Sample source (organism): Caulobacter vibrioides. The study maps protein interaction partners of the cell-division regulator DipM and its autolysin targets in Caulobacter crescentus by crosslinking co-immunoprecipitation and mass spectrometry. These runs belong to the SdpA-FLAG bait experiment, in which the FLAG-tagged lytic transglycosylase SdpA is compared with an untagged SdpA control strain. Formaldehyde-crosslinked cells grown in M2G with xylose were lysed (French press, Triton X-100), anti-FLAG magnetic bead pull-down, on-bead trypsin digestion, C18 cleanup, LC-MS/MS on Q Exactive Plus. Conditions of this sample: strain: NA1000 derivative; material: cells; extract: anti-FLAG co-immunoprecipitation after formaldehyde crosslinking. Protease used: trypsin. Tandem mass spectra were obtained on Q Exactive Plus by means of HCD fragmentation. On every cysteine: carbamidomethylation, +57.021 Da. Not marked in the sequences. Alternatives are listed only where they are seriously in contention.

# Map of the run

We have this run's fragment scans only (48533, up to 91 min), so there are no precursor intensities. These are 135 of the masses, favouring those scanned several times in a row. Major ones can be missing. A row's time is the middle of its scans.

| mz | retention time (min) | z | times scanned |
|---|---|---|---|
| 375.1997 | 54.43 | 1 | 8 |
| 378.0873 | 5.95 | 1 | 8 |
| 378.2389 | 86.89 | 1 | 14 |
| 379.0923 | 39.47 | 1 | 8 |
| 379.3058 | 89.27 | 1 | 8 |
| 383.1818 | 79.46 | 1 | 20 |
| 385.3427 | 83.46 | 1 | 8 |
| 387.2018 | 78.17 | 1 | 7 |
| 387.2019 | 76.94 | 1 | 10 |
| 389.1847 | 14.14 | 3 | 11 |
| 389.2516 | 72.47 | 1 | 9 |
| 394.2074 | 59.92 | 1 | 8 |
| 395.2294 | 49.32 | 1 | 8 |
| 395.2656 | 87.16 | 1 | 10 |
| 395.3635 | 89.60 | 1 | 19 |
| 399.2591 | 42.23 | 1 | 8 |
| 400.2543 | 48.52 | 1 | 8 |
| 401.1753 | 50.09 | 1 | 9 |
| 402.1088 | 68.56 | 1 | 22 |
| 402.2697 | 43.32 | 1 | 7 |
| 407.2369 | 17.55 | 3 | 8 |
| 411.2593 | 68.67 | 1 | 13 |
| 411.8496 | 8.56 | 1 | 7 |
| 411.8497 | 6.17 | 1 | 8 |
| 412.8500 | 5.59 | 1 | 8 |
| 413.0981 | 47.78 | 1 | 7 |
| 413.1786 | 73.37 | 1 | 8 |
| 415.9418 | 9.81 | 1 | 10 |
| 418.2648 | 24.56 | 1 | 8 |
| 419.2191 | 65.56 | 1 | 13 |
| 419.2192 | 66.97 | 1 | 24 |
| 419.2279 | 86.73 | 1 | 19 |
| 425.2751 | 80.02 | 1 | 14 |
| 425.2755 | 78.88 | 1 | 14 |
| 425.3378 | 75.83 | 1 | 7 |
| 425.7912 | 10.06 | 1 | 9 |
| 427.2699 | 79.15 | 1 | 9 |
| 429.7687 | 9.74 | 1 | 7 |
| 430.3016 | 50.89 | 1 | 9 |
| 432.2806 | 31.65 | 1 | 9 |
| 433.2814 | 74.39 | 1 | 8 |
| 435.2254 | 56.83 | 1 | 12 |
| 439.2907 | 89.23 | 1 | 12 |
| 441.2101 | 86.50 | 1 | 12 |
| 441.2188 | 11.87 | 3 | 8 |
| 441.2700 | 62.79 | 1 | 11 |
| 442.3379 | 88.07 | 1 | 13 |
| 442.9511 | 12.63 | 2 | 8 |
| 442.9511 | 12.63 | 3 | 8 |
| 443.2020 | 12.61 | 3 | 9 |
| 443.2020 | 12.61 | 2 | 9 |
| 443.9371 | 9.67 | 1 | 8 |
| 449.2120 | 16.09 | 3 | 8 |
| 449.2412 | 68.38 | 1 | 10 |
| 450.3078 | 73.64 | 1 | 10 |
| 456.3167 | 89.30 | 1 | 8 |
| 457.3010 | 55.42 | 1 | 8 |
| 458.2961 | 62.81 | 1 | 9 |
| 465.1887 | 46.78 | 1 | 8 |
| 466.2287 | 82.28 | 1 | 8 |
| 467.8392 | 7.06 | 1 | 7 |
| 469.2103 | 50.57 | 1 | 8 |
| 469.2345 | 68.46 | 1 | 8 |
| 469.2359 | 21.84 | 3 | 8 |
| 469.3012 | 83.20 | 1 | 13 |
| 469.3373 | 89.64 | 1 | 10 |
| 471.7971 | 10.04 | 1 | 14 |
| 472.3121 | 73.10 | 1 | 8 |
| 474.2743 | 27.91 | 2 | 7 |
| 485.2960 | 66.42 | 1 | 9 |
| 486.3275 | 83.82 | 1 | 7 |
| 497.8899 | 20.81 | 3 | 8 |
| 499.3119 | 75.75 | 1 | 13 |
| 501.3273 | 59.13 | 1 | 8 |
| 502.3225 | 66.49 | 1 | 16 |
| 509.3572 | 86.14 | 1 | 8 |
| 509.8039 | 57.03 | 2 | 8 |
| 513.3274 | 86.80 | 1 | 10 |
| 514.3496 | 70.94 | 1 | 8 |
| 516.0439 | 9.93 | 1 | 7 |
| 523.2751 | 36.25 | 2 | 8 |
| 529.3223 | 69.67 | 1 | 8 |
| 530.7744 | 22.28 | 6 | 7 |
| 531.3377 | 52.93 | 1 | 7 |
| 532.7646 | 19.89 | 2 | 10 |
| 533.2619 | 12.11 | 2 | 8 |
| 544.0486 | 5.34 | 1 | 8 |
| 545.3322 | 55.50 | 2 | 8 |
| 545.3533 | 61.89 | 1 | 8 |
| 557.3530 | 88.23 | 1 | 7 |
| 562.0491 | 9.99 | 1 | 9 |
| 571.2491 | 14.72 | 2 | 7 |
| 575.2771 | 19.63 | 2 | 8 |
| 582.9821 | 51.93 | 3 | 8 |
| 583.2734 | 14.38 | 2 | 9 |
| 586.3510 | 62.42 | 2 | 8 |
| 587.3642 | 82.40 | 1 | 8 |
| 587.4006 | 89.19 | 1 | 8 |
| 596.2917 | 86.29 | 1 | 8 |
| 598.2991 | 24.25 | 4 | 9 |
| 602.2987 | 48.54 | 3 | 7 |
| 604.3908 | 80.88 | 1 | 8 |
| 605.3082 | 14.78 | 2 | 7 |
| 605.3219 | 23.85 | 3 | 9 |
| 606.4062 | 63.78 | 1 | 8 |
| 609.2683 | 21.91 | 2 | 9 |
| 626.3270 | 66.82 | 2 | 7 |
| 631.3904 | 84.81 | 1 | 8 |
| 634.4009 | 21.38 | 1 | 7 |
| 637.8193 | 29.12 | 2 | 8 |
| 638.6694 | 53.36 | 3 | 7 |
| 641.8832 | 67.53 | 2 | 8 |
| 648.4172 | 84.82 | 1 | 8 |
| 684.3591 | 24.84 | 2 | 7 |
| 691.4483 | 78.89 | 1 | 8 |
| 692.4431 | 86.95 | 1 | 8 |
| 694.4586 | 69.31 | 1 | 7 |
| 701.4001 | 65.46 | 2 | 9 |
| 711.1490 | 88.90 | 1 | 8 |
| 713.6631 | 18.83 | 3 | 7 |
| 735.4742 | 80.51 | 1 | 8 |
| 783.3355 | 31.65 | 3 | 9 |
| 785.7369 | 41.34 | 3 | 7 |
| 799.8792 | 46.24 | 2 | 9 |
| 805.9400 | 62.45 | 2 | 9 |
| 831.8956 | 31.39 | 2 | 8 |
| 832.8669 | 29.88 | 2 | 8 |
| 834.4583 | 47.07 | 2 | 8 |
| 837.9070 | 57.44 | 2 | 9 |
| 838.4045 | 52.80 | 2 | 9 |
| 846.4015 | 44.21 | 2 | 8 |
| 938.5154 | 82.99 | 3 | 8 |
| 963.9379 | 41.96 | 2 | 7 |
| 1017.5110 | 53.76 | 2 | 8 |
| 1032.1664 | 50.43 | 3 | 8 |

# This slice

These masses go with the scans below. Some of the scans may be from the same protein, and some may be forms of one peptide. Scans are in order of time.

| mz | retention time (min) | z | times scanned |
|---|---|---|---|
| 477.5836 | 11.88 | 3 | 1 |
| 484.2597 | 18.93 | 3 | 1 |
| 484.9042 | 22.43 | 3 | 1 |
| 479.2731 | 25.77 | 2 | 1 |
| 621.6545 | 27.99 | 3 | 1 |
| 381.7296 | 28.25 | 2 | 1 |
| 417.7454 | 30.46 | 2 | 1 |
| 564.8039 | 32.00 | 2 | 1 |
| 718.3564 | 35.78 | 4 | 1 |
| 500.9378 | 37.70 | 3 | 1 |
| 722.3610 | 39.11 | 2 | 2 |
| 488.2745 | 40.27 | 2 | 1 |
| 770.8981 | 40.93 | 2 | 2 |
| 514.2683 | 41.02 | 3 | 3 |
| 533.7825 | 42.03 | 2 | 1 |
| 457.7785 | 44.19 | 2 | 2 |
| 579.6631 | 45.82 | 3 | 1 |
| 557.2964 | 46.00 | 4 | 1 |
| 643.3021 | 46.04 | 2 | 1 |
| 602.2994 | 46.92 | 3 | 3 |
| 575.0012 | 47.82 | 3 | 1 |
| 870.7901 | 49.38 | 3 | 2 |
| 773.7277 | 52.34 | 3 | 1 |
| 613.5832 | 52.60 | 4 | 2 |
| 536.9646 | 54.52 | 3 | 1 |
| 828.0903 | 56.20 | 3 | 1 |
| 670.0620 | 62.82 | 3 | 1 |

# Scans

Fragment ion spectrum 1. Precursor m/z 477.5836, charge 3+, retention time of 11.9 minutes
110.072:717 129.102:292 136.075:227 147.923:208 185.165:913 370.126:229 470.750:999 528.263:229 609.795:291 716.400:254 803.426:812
Hits:
  VLYDHSVDKQAR (fairly high)
Protein: Multimodular transpeptidase-transglycosylase PbpX (pbpX, A0A0H3C6C5)
Peak labels:
ion	m/z
imm. H	110.07
imm. Y	136.08
a2	185.17
y8^2	470.75
y9^2	528.26
y10^2	609.80
y6	716.40

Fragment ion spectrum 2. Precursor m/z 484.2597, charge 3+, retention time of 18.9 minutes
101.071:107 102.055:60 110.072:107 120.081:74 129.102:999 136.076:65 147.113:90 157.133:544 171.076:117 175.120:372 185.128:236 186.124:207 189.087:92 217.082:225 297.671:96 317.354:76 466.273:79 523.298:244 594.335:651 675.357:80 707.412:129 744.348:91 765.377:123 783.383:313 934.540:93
Hits:
  TDDGKNLLAGYKR (high)
Protein: Glycine--tRNA ligase beta subunit (glyS, A0A0H3C804)
Peak labels:
ion	m/z
imm. Y	136.08
internal-LA-CO	157.13
y1	175.12
internal-LA	185.13
internal-GK	186.12
a2	189.09
b2	217.08
y5^2	297.67
y3	466.27
y4	523.30
y5	594.34
y12^2	675.36
y6	707.41
b7	744.35
y8	934.54

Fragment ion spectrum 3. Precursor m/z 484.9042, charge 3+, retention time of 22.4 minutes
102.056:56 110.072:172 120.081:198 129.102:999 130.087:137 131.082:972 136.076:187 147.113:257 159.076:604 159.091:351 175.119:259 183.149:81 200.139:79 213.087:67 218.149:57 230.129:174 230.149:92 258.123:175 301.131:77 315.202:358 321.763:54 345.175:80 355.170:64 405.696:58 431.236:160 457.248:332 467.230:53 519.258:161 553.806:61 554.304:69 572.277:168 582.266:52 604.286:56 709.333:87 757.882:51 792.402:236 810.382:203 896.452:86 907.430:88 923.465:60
Hits:
  SAAWNLTHDGPQR (high)
Protein: Multimodular transpeptidase-transglycosylase PbpX (pbpX, A0A0H3C6C5)
Peak labels:
ion	m/z
imm. H	110.07
a2	131.08
b2	159.08
imm. W	159.09
y1	175.12
internal-AW-CO	230.13
internal-AW	258.12
y6^2	355.17
y7^2	405.70
y4	457.25
y9^2	519.26
y5	572.28
y6	709.33
y7	810.38
y8	923.47

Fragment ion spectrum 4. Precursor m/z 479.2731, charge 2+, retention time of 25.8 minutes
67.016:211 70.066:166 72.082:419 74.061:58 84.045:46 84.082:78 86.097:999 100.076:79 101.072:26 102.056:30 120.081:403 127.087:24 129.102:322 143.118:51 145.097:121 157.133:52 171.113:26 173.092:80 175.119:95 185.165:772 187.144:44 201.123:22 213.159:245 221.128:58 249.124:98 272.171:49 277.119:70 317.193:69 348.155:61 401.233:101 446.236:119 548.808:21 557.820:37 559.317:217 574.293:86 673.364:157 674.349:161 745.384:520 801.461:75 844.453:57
Hits:
  LVADLEAAR (high)
Protein: Uncharacterized protein (CCNA_03357, A0A0H3CD23)
Peak labels:
ion	m/z
imm. V	72.08
imm. E-H2O	84.05
imm. L/I	86.10
imm. E	102.06
internal-VA-CO	143.12
internal-VA	171.11
y1	175.12
a2	185.17
b2	213.16
y3	317.19
y4	446.24
y5	559.32
y6	674.35
y7	745.38
y8	844.45

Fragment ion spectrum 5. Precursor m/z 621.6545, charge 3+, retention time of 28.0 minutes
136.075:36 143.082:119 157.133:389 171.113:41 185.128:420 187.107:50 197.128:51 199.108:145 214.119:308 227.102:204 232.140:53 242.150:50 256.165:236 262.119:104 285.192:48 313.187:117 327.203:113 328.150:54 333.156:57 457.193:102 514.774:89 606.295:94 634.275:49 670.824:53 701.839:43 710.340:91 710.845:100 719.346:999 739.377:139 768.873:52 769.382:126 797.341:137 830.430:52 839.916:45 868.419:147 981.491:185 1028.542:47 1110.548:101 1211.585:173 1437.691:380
Hits:
  IAAAVPETEIEGERYSK (high)
Protein: Aldo/keto reductase family protein (CCNA_03097, A0A0H3CCD3)
Peak labels:
ion	m/z
imm. Y	136.08
internal-AA	143.08
a2	157.13
internal-AV	171.11
b2	185.13
internal-VP	197.13
y3^2	199.11
internal-AAA	214.12
internal-PE	227.10
internal-AAV	242.15
b3	256.17
internal-AAAV	313.19
b4	327.20
internal-PET	328.15
internal-PETE	457.19
y10^2	606.30
y11^2	670.82
y12-H2O^2	710.34
y12-NH3^2	710.85
y12^2	719.35
y6	739.38
y13^2	768.87
y15^2	839.92
y7	868.42
y8	981.49
y9	1110.55
y10	1211.59
y12	1437.69

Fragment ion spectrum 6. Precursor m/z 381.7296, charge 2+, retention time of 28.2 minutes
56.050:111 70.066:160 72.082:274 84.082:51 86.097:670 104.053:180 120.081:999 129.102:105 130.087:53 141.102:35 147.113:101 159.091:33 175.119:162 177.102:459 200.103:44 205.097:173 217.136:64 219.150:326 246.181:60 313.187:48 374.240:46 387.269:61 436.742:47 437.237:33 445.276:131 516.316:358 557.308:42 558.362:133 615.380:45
Hits:
  GFLAGAVK (high)
Protein: Aldo/keto reductase family protein (CCNA_03097, A0A0H3CCD3)
Peak labels:
ion	m/z
imm. V	72.08
imm. K-NH3	84.08
imm. L/I	86.10
imm. F	120.08
y1-H2O	129.10
y1-NH3	130.09
y1	147.11
a2	177.10
internal-AGA	200.10
b2	205.10
y2	246.18
internal-LAGA	313.19
y4	374.24
y5	445.28
y6	558.36

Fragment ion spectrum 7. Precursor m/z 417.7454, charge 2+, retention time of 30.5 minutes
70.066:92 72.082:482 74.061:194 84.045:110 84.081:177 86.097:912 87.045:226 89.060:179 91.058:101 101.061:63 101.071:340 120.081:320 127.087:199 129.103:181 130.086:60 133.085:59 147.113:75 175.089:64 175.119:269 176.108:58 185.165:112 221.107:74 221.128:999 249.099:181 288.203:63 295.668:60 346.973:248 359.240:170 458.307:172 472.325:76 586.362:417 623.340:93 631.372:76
Hits:
  TFQVAIR (high)
Protein: Endonuclease (CCNA_00579, A0A0H3C426)
Peak labels:
ion	m/z
imm. V	72.08
a1	74.06
imm. Q-NH3	84.05
imm. L/I	86.10
imm. Q	101.07
imm. F	120.08
y1	175.12
a2	221.13
y2	288.20
y3	359.24
y4	458.31
y5	586.36

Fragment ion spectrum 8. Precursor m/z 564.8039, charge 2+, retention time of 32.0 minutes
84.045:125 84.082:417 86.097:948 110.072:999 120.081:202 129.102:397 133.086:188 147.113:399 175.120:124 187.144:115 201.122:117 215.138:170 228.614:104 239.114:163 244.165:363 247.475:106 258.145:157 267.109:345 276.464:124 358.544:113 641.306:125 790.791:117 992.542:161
Hits: no confident match

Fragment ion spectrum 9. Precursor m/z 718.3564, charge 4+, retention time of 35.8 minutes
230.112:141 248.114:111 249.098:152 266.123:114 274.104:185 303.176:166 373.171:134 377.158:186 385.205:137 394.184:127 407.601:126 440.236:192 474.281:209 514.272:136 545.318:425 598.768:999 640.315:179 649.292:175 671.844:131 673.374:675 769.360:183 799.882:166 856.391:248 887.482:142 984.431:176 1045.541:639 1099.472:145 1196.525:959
Hits:
  QHQFYKVELVSITTPDQSEAEHQR (high)
Protein: Serine--tRNA ligase (serS, B8GX53)
Peak labels:
ion	m/z
b2-H2O	248.11
b2-NH3	249.10
b2	266.12
y2	303.18
b3-NH3	377.16
b3	394.18
y3	440.24
y10^2	598.77
y5	640.32
y11^2	649.29
b11-NH3^2	671.84
y6	769.36
y14^2	799.88
y7	856.39
y9	1099.47
y10	1196.53

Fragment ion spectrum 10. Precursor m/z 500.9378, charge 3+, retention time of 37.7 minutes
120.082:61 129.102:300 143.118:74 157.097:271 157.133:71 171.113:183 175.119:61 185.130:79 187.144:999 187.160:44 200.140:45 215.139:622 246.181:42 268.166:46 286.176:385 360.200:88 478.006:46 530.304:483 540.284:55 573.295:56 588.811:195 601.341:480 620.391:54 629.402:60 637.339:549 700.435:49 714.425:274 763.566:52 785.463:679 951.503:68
Hits:
  VGAPPQAMEGFLRK (fairly high)
Protein: Glycine--tRNA ligase beta subunit (glyS, A0A0H3C804)
Peak labels:
ion	m/z
imm. F	120.08
a2	129.10
b2	157.10
a3	200.14
y9^2	540.28
y10^2	588.81
y5	620.39
y11^2	637.34
y8	951.50
Probable co-eluting peptide: TLALAGIAGGR, charge 2, m/z 500.30; its peaks: y1 175.12, b2 215.14, b3 286.18, y4 360.20, y6 530.30, y7 601.34, y8 714.43, y9 785.46

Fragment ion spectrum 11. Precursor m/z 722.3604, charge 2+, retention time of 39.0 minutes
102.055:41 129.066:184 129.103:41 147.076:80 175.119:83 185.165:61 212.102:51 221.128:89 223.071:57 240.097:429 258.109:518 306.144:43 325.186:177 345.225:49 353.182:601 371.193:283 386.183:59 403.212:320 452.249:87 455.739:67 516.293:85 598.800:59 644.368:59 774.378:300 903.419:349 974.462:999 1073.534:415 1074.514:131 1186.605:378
Hits:
  EQLVAEEELPMR (high)
Protein: Serine--tRNA ligase (serS, B8GX53)
Peak labels:
ion	m/z
a1	102.06
y1	175.12
b2-H2O	240.10
b2	258.11
b3-H2O	353.18
b3	371.19
y3-NH3	386.18
y3	403.21
b4-H2O	452.25
y4	516.29
y6	774.38
y7	903.42
y8	974.46
y9	1073.53
y10	1186.61

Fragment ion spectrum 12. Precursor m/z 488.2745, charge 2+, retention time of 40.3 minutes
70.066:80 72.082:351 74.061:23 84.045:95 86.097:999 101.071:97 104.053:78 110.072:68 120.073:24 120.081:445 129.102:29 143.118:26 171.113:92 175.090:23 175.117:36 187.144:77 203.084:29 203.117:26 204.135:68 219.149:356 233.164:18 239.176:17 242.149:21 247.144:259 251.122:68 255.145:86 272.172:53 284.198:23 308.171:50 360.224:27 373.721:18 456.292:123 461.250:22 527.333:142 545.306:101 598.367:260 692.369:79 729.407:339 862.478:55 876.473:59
Hits:
  VFMAAALPR (high)
Protein: Multimodular transpeptidase-transglycosylase PbpX (pbpX, A0A0H3C6C5)
Peak labels:
ion	m/z
imm. P	70.07
imm. V	72.08
imm. L/I	86.10
imm. M	104.05
imm. F	120.08
internal-MA-CO	175.09
y1	175.12
internal-MA	203.08
a2	219.15
b2	247.14
y2-NH3	255.15
y2	272.17
y4	456.29
y5	527.33
y6	598.37
y7	729.41
y8	876.47

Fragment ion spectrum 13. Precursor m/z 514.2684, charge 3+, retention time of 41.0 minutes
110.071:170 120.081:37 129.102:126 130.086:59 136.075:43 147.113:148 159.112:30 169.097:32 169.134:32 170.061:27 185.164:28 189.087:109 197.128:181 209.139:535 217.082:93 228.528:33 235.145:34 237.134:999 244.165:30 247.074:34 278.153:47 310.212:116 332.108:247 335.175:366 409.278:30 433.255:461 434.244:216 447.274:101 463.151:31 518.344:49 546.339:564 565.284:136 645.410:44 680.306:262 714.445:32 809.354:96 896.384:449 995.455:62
Hits:
  HVPVLVSEDMVGMK (high)
Protein: Small ribosomal subunit protein uS19 (rpsS, B8H4D8)
Peak labels:
ion	m/z
imm. H	110.07
y1-H2O	129.10
y1-NH3	130.09
y1	147.11
internal-VP-CO	169.13
internal-SE-CO	189.09
internal-VP	197.13
a2	209.14
internal-SE	217.08
b2	237.13
internal-DM	247.07
y2	278.15
internal-PVL	310.21
internal-SED	332.11
y3	335.18
internal-VPVL	409.28
b4	433.26
y4	434.24
internal-SEDM	463.15
a5	518.34
b5	546.34
y5	565.28
b6	645.41
y6	680.31
y7	809.35
y8	896.38
y9	995.46

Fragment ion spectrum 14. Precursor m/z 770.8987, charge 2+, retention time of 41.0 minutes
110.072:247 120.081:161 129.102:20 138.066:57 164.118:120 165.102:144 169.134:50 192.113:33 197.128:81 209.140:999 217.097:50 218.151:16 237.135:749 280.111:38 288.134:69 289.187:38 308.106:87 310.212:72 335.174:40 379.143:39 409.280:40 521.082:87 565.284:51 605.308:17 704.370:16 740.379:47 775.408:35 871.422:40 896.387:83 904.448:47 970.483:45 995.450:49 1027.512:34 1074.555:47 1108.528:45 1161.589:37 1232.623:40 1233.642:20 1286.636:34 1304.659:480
Same neutral mass as scan 13, at another charge and at about the same time. Recurring here: that scan's b2, y3, y5, y8 and y9.
Hits:
  HVPVLVSEDMVGMK (fairly high)
Protein: Small ribosomal subunit protein uS19 (rpsS, B8H4D8)
Peak labels:
ion	m/z
imm. H	110.07
y1-H2O	129.10
internal-VP-CO	169.13
internal-VP	197.13
a2	209.14
b2	237.14
internal-PVL	310.21
y3	335.17
internal-VPVL	409.28
y5	565.28
y8	896.39
y9	995.45
y10	1108.53
y12-H2O	1286.64
y12	1304.66

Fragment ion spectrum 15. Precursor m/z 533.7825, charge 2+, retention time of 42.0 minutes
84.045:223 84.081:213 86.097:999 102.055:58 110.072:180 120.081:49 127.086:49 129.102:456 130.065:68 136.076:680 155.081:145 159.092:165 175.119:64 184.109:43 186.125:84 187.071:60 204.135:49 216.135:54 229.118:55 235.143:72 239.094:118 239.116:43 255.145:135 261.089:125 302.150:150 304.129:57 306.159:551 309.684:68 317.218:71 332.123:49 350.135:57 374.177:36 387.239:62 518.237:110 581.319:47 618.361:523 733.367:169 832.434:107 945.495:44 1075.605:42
Hits:
  EGYVPGFLGK (high)
Protein: Endonuclease (CCNA_00579, A0A0H3C426)
Peak labels:
ion	m/z
imm. E-H2O	84.05
imm. K-NH3	84.08
imm. L/I	86.10
a1	102.06
imm. F	120.08
internal-PG-CO	127.09
y1-H2O	129.10
imm. Y	136.08
internal-PG	155.08
y2-H2O	186.13
b2	187.07
y2	204.14
internal-PGF	302.15
y6^2	309.68
y3	317.22
b3-H2O	332.12
b3	350.14
y6	618.36

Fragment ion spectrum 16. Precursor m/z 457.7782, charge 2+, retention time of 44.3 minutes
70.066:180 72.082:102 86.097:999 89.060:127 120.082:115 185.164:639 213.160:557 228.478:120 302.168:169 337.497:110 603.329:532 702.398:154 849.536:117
Hits:
  IVVPMLSR (fairly high)
Protein: Cobyric acid synthase (cobQ, A0A0H3C8A6)
Peak labels:
ion	m/z
imm. P	70.07
imm. V	72.08
imm. L/I	86.10
a2	185.16
b2	213.16
y5^2	302.17
y5	603.33
y6	702.40

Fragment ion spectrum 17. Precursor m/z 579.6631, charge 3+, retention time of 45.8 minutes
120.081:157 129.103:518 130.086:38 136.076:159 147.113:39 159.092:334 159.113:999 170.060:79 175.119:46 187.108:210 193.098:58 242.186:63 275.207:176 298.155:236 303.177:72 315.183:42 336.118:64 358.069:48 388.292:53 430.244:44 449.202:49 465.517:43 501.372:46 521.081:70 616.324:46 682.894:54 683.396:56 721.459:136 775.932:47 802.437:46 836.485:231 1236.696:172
Hits:
  SVWKGPFVDGYLLKK (high)
Protein: Small ribosomal subunit protein uS19 (rpsS, B8H4D8)
Peak labels:
ion	m/z
imm. F	120.08
y1-H2O	129.10
y1-NH3	130.09
imm. Y	136.08
y1	147.11
imm. W	159.09
a2	159.11
b2	187.11
internal-LK	242.19
y2	275.21
internal-WK	315.18
internal-DGY	336.12
y3	388.29
internal-KGPF	430.24
internal-DGYL	449.20
y4	501.37
y12^2	682.89
y12^2 iso1	683.40
y6	721.46
y13^2	775.93
y7	836.49
y11	1236.70

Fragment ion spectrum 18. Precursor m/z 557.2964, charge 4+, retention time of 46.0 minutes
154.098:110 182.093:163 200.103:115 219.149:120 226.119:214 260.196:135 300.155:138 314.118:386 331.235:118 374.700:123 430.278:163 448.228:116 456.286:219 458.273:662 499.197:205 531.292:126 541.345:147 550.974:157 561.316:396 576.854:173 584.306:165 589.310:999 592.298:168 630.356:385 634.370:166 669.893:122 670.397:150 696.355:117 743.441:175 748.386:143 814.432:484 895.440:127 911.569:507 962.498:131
Hits:
  RSTIMPQFVGLTFGVHNGHK (fairly high)
Protein: Small ribosomal subunit protein uS19 (rpsS, B8H4D8)
Peak labels:
ion	m/z
y7^2	374.70
a4	430.28
y8^2	448.23
b4	458.27
a5	561.32
b5	589.31
y5	592.30
y7	748.39
b7	814.43
y8	895.44

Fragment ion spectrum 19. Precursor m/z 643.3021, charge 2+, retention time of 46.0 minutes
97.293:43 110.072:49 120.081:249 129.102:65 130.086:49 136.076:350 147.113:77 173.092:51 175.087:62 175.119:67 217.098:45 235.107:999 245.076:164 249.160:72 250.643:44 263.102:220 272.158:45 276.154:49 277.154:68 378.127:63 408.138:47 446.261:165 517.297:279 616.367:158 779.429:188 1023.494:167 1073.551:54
Hits:
  DFDEYVAGLEK (high)
Protein: Glycine--tRNA ligase beta subunit (glyS, A0A0H3C804)
Peak labels:
ion	m/z
imm. F	120.08
y1-H2O	129.10
y1-NH3	130.09
imm. Y	136.08
y1	147.11
a2	235.11
internal-DE	245.08
y5-NH3^2	250.64
b2	263.10
y2	276.15
b3	378.13
internal-DEY	408.14
y4	446.26
y5	517.30
y6	616.37
y7	779.43
y9	1023.49

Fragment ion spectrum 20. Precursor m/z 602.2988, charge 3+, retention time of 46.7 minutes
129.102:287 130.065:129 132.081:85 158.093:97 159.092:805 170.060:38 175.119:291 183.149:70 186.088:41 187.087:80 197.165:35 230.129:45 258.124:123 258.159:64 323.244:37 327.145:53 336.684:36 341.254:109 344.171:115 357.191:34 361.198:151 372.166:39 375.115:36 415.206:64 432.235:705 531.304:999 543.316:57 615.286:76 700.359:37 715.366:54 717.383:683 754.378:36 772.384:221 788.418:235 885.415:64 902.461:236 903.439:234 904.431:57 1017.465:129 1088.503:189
Hits: no reliable match
Some peaks fit a peptide that may have been co-isolated: KIVSDGNGMNAWVAWR, charge 3, m/z 601.97; its peaks: y1 175.12, b3 341.25, y2 361.20, y3 432.24, y4 531.30, b5 543.32, y5 717.38, y6 788.42, y7 902.46

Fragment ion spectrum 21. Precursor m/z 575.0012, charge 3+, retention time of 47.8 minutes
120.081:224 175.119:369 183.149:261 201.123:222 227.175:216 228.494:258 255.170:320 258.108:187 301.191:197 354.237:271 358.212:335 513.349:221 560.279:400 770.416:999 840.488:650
Hits:
  RLTLVAEGLPLAQADR (fairly high)
Protein: Glycine--tRNA ligase beta subunit (glyS, A0A0H3C804)
Peak labels:
ion	m/z
y1	175.12
internal-AEG	258.11
y5	560.28
y7	770.42
b8	840.49

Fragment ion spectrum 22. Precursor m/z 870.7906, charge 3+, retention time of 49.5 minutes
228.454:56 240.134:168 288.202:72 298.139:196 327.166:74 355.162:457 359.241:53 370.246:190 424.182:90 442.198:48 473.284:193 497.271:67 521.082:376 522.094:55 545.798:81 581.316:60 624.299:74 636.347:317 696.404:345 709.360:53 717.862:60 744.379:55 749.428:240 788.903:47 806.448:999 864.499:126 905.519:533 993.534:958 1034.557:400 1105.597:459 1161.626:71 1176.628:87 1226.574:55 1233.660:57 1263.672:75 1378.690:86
Hits:
  KGALPTGAPAEPAADSAAEVGLYNALR (high)
Protein: Glycine--tRNA ligase beta subunit (glyS, A0A0H3C804)
Peak labels:
ion	m/z
b3-NH3	240.13
y2	288.20
internal-PAE	298.14
internal-PTGA	327.17
internal-PAAD	355.16
y3	359.24
b4	370.25
y4	473.28
b11^2	497.27
b12^2	545.80
b13^2	581.32
y5	636.35
b8	696.40
b16-NH3^2	709.36
b16^2	717.86
b17-H2O^2	744.38
y6	749.43
b18^2	788.90
y7	806.45
b10	864.50
y8	905.52
b11	993.53
y9	1034.56
y10	1105.60
b13	1161.63
y11	1176.63
y12	1263.67
y13	1378.69

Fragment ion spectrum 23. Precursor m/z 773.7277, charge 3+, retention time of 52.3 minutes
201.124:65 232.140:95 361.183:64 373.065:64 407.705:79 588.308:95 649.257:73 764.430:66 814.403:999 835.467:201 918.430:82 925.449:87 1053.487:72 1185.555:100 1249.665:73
Hits:
  LPLSPGAQAWLDQQPEQVEGR (fairly high)
Protein: Thiamine-monophosphate kinase (thiL, Q9A8J2)
Peak labels:
ion	m/z
internal-LS	201.12
y2	232.14
y3	361.18
y7^2	407.71
y5	588.31
b8	764.43
y7	814.40
b9	835.47
y9-NH3	1053.49
y10	1185.56
b12	1249.67

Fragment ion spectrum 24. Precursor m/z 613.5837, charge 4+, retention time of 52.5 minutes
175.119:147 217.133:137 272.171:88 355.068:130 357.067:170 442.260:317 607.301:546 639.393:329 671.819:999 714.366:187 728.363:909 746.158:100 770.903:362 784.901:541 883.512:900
Hits:
  SRGGASTERPVDELLPFTLIHR (fairly high)
Protein: SalR-family ligand-binding transcriptional regulator (CCNA_02401, A0A0H3CAD0)
Peak labels:
ion	m/z
y1	175.12
y7^2	442.26
b12^2	607.30
y5	639.39
b13^2	671.82
b14^2	728.36
b15^2	784.90
y7	883.51

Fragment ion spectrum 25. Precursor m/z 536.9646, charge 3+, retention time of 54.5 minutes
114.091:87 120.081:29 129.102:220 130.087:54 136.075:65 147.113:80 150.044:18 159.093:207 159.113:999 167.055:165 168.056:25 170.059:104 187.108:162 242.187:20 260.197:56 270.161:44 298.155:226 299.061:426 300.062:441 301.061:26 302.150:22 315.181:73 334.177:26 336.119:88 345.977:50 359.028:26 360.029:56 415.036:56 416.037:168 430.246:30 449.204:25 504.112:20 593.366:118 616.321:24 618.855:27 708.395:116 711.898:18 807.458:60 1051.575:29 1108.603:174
Relative to scan 17, this peptide measures about 128.10 Da lighter. Shared peaks include scan 17's b2 and y1. Shifted by that mass, divided by the ion's charge: that scan's y3 to 260.20 (y2 here), y6 to 593.37 (y5 here), y7 to 708.40 (y6 here), y11 to 1108.60 (y10 here), y12^2 to 618.86 (y11^2 here).
Hits:
  SVWKGPFVDGYLLK (high)
Protein: Small ribosomal subunit protein uS19 (rpsS, B8H4D8)
Peak labels:
ion	m/z
imm. F	120.08
y1-H2O	129.10
y1-NH3	130.09
imm. Y	136.08
y1	147.11
imm. W	159.09
a2	159.11
b2	187.11
y2-H2O	242.19
y2	260.20
internal-GPF	302.15
internal-WK	315.18
internal-GYL	334.18
internal-DGY	336.12
internal-KGPF	430.25
internal-DGYL	449.20
y5	593.37
y11^2	618.86
y6	708.40
y12^2	711.90
y7	807.46
y9	1051.58
y10	1108.60

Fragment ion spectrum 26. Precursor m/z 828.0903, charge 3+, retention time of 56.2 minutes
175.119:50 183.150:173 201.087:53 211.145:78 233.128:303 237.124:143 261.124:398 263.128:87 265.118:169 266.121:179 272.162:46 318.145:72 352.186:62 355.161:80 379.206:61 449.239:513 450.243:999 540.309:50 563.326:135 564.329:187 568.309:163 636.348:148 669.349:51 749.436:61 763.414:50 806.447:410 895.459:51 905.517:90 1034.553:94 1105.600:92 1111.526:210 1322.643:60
Relative to scan 22, this peptide measures about 128.10 Da lighter. Recurring here: scan 22's y5, y6, y7, y8, y9 and y10. Shifted by that mass: that scan's b8 to 568.31 (b7 here).
Hits:
  GALPTGAPAEPAADSAAEVGLYNALR (fairly high)
Protein: Glycine--tRNA ligase beta subunit (glyS, A0A0H3C804)
Peak labels:
ion	m/z
y1	175.12
internal-PAAD	355.16
b7	568.31
y5	636.35
y6	749.44
y7	806.45
y8	905.52
y9	1034.55
y10	1105.60

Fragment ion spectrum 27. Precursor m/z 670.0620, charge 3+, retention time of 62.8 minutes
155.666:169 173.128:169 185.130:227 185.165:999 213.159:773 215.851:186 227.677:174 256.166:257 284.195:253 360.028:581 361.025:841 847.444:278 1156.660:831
Hits:
  IVALAAEIAPLVGADVEKTK (low)
Protein: Glycine--tRNA ligase beta subunit (glyS, A0A0H3C804), if the peptide is right
Peak labels:
ion	m/z
internal-AL	185.13
a2	185.17
b2	213.16
internal-ALA	256.17
b3	284.20
y8	847.44
y11	1156.66

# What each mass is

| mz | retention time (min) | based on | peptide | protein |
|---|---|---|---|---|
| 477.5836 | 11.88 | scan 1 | VLYDHSVDKQAR | pbpX |
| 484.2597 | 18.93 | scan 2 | TDDGKNLLAGYKR | glyS |
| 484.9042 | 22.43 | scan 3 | SAAWNLTHDGPQR | pbpX |
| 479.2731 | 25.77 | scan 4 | LVADLEAAR | Uncharacterized protein (A0A0H3CD23) |
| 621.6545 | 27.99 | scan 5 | IAAAVPETEIEGERYSK | Aldo/keto reductase family protein (A0A0H3CCD3) |
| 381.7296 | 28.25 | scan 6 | GFLAGAVK | Aldo/keto reductase family protein (A0A0H3CCD3) |
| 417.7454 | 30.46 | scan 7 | TFQVAIR | Endonuclease (A0A0H3C426) |
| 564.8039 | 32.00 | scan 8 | unknown | - |
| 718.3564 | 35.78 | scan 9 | QHQFYKVELVSITTPDQSEAEHQR | serS |
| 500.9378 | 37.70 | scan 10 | VGAPPQAMEGFLRK | glyS |
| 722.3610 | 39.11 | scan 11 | EQLVAEEELPMR | serS |
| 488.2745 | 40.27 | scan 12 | VFMAAALPR | pbpX |
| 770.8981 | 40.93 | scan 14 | HVPVLVSEDMVGMK | rpsS |
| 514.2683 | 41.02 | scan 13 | HVPVLVSEDMVGMK | rpsS |
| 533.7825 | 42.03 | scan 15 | EGYVPGFLGK | Endonuclease (A0A0H3C426) |
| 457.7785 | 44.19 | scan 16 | IVVPMLSR | cobQ |
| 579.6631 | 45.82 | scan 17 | SVWKGPFVDGYLLKK | rpsS |
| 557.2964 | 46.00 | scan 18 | RSTIMPQFVGLTFGVHNGHK | rpsS |
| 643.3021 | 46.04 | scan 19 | DFDEYVAGLEK | glyS |
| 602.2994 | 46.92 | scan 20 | unknown | - |
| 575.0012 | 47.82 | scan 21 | RLTLVAEGLPLAQADR | glyS |
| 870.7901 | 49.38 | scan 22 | KGALPTGAPAEPAADSAAEVGLYNALR | glyS |
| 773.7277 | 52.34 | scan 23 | LPLSPGAQAWLDQQPEQVEGR | thiL |
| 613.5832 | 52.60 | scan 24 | SRGGASTERPVDELLPFTLIHR | SalR-family ligand-binding transcriptional regulator (A0A0H3CAD0) |
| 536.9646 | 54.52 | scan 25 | SVWKGPFVDGYLLK | rpsS |
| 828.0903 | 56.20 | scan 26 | GALPTGAPAEPAADSAAEVGLYNALR | glyS |
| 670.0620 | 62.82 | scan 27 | IVALAAEIAPLVGADVEKTK (uncertain) | glyS, if the peptide is right |

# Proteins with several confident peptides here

- Scans 1, 3 and 12: 3 peptides of Multimodular transpeptidase-transglycosylase PbpX (pbpX, A0A0H3C6C5). These scans cover residues 119-131, 496-507 and 593-601 of its 653 residues.
- Scans 2, 10, 19, 21, 22 and 26: 6 peptides of Glycine--tRNA ligase beta subunit (glyS, A0A0H3C804). These scans cover residues 51-66, 75-88, 189-199, 574-586 and 597-623 of its 692 residues. Scan 27 may belong here too.
- Scans 5 and 6: 2 peptides of Aldo/keto reductase family protein (CCNA_03097, A0A0H3CCD3). These scans cover residues 214-221 and 309-325 of its 333 residues.
- Scans 7 and 15: 2 peptides of Endonuclease (CCNA_00579, A0A0H3C426). These scans cover residues 303-312 and 546-552 of its 599 residues.
- Scans 9 and 11: 2 peptides of Serine--tRNA ligase (serS, B8GX53). These scans cover residues 297-308 and 333-356 of its 482 residues.
- Scans 13, 14, 17, 18 and 25: 4 peptides of Small ribosomal subunit protein uS19 (rpsS, B8H4D8). These scans cover residues 4-18 and 37-70 of its 92 residues.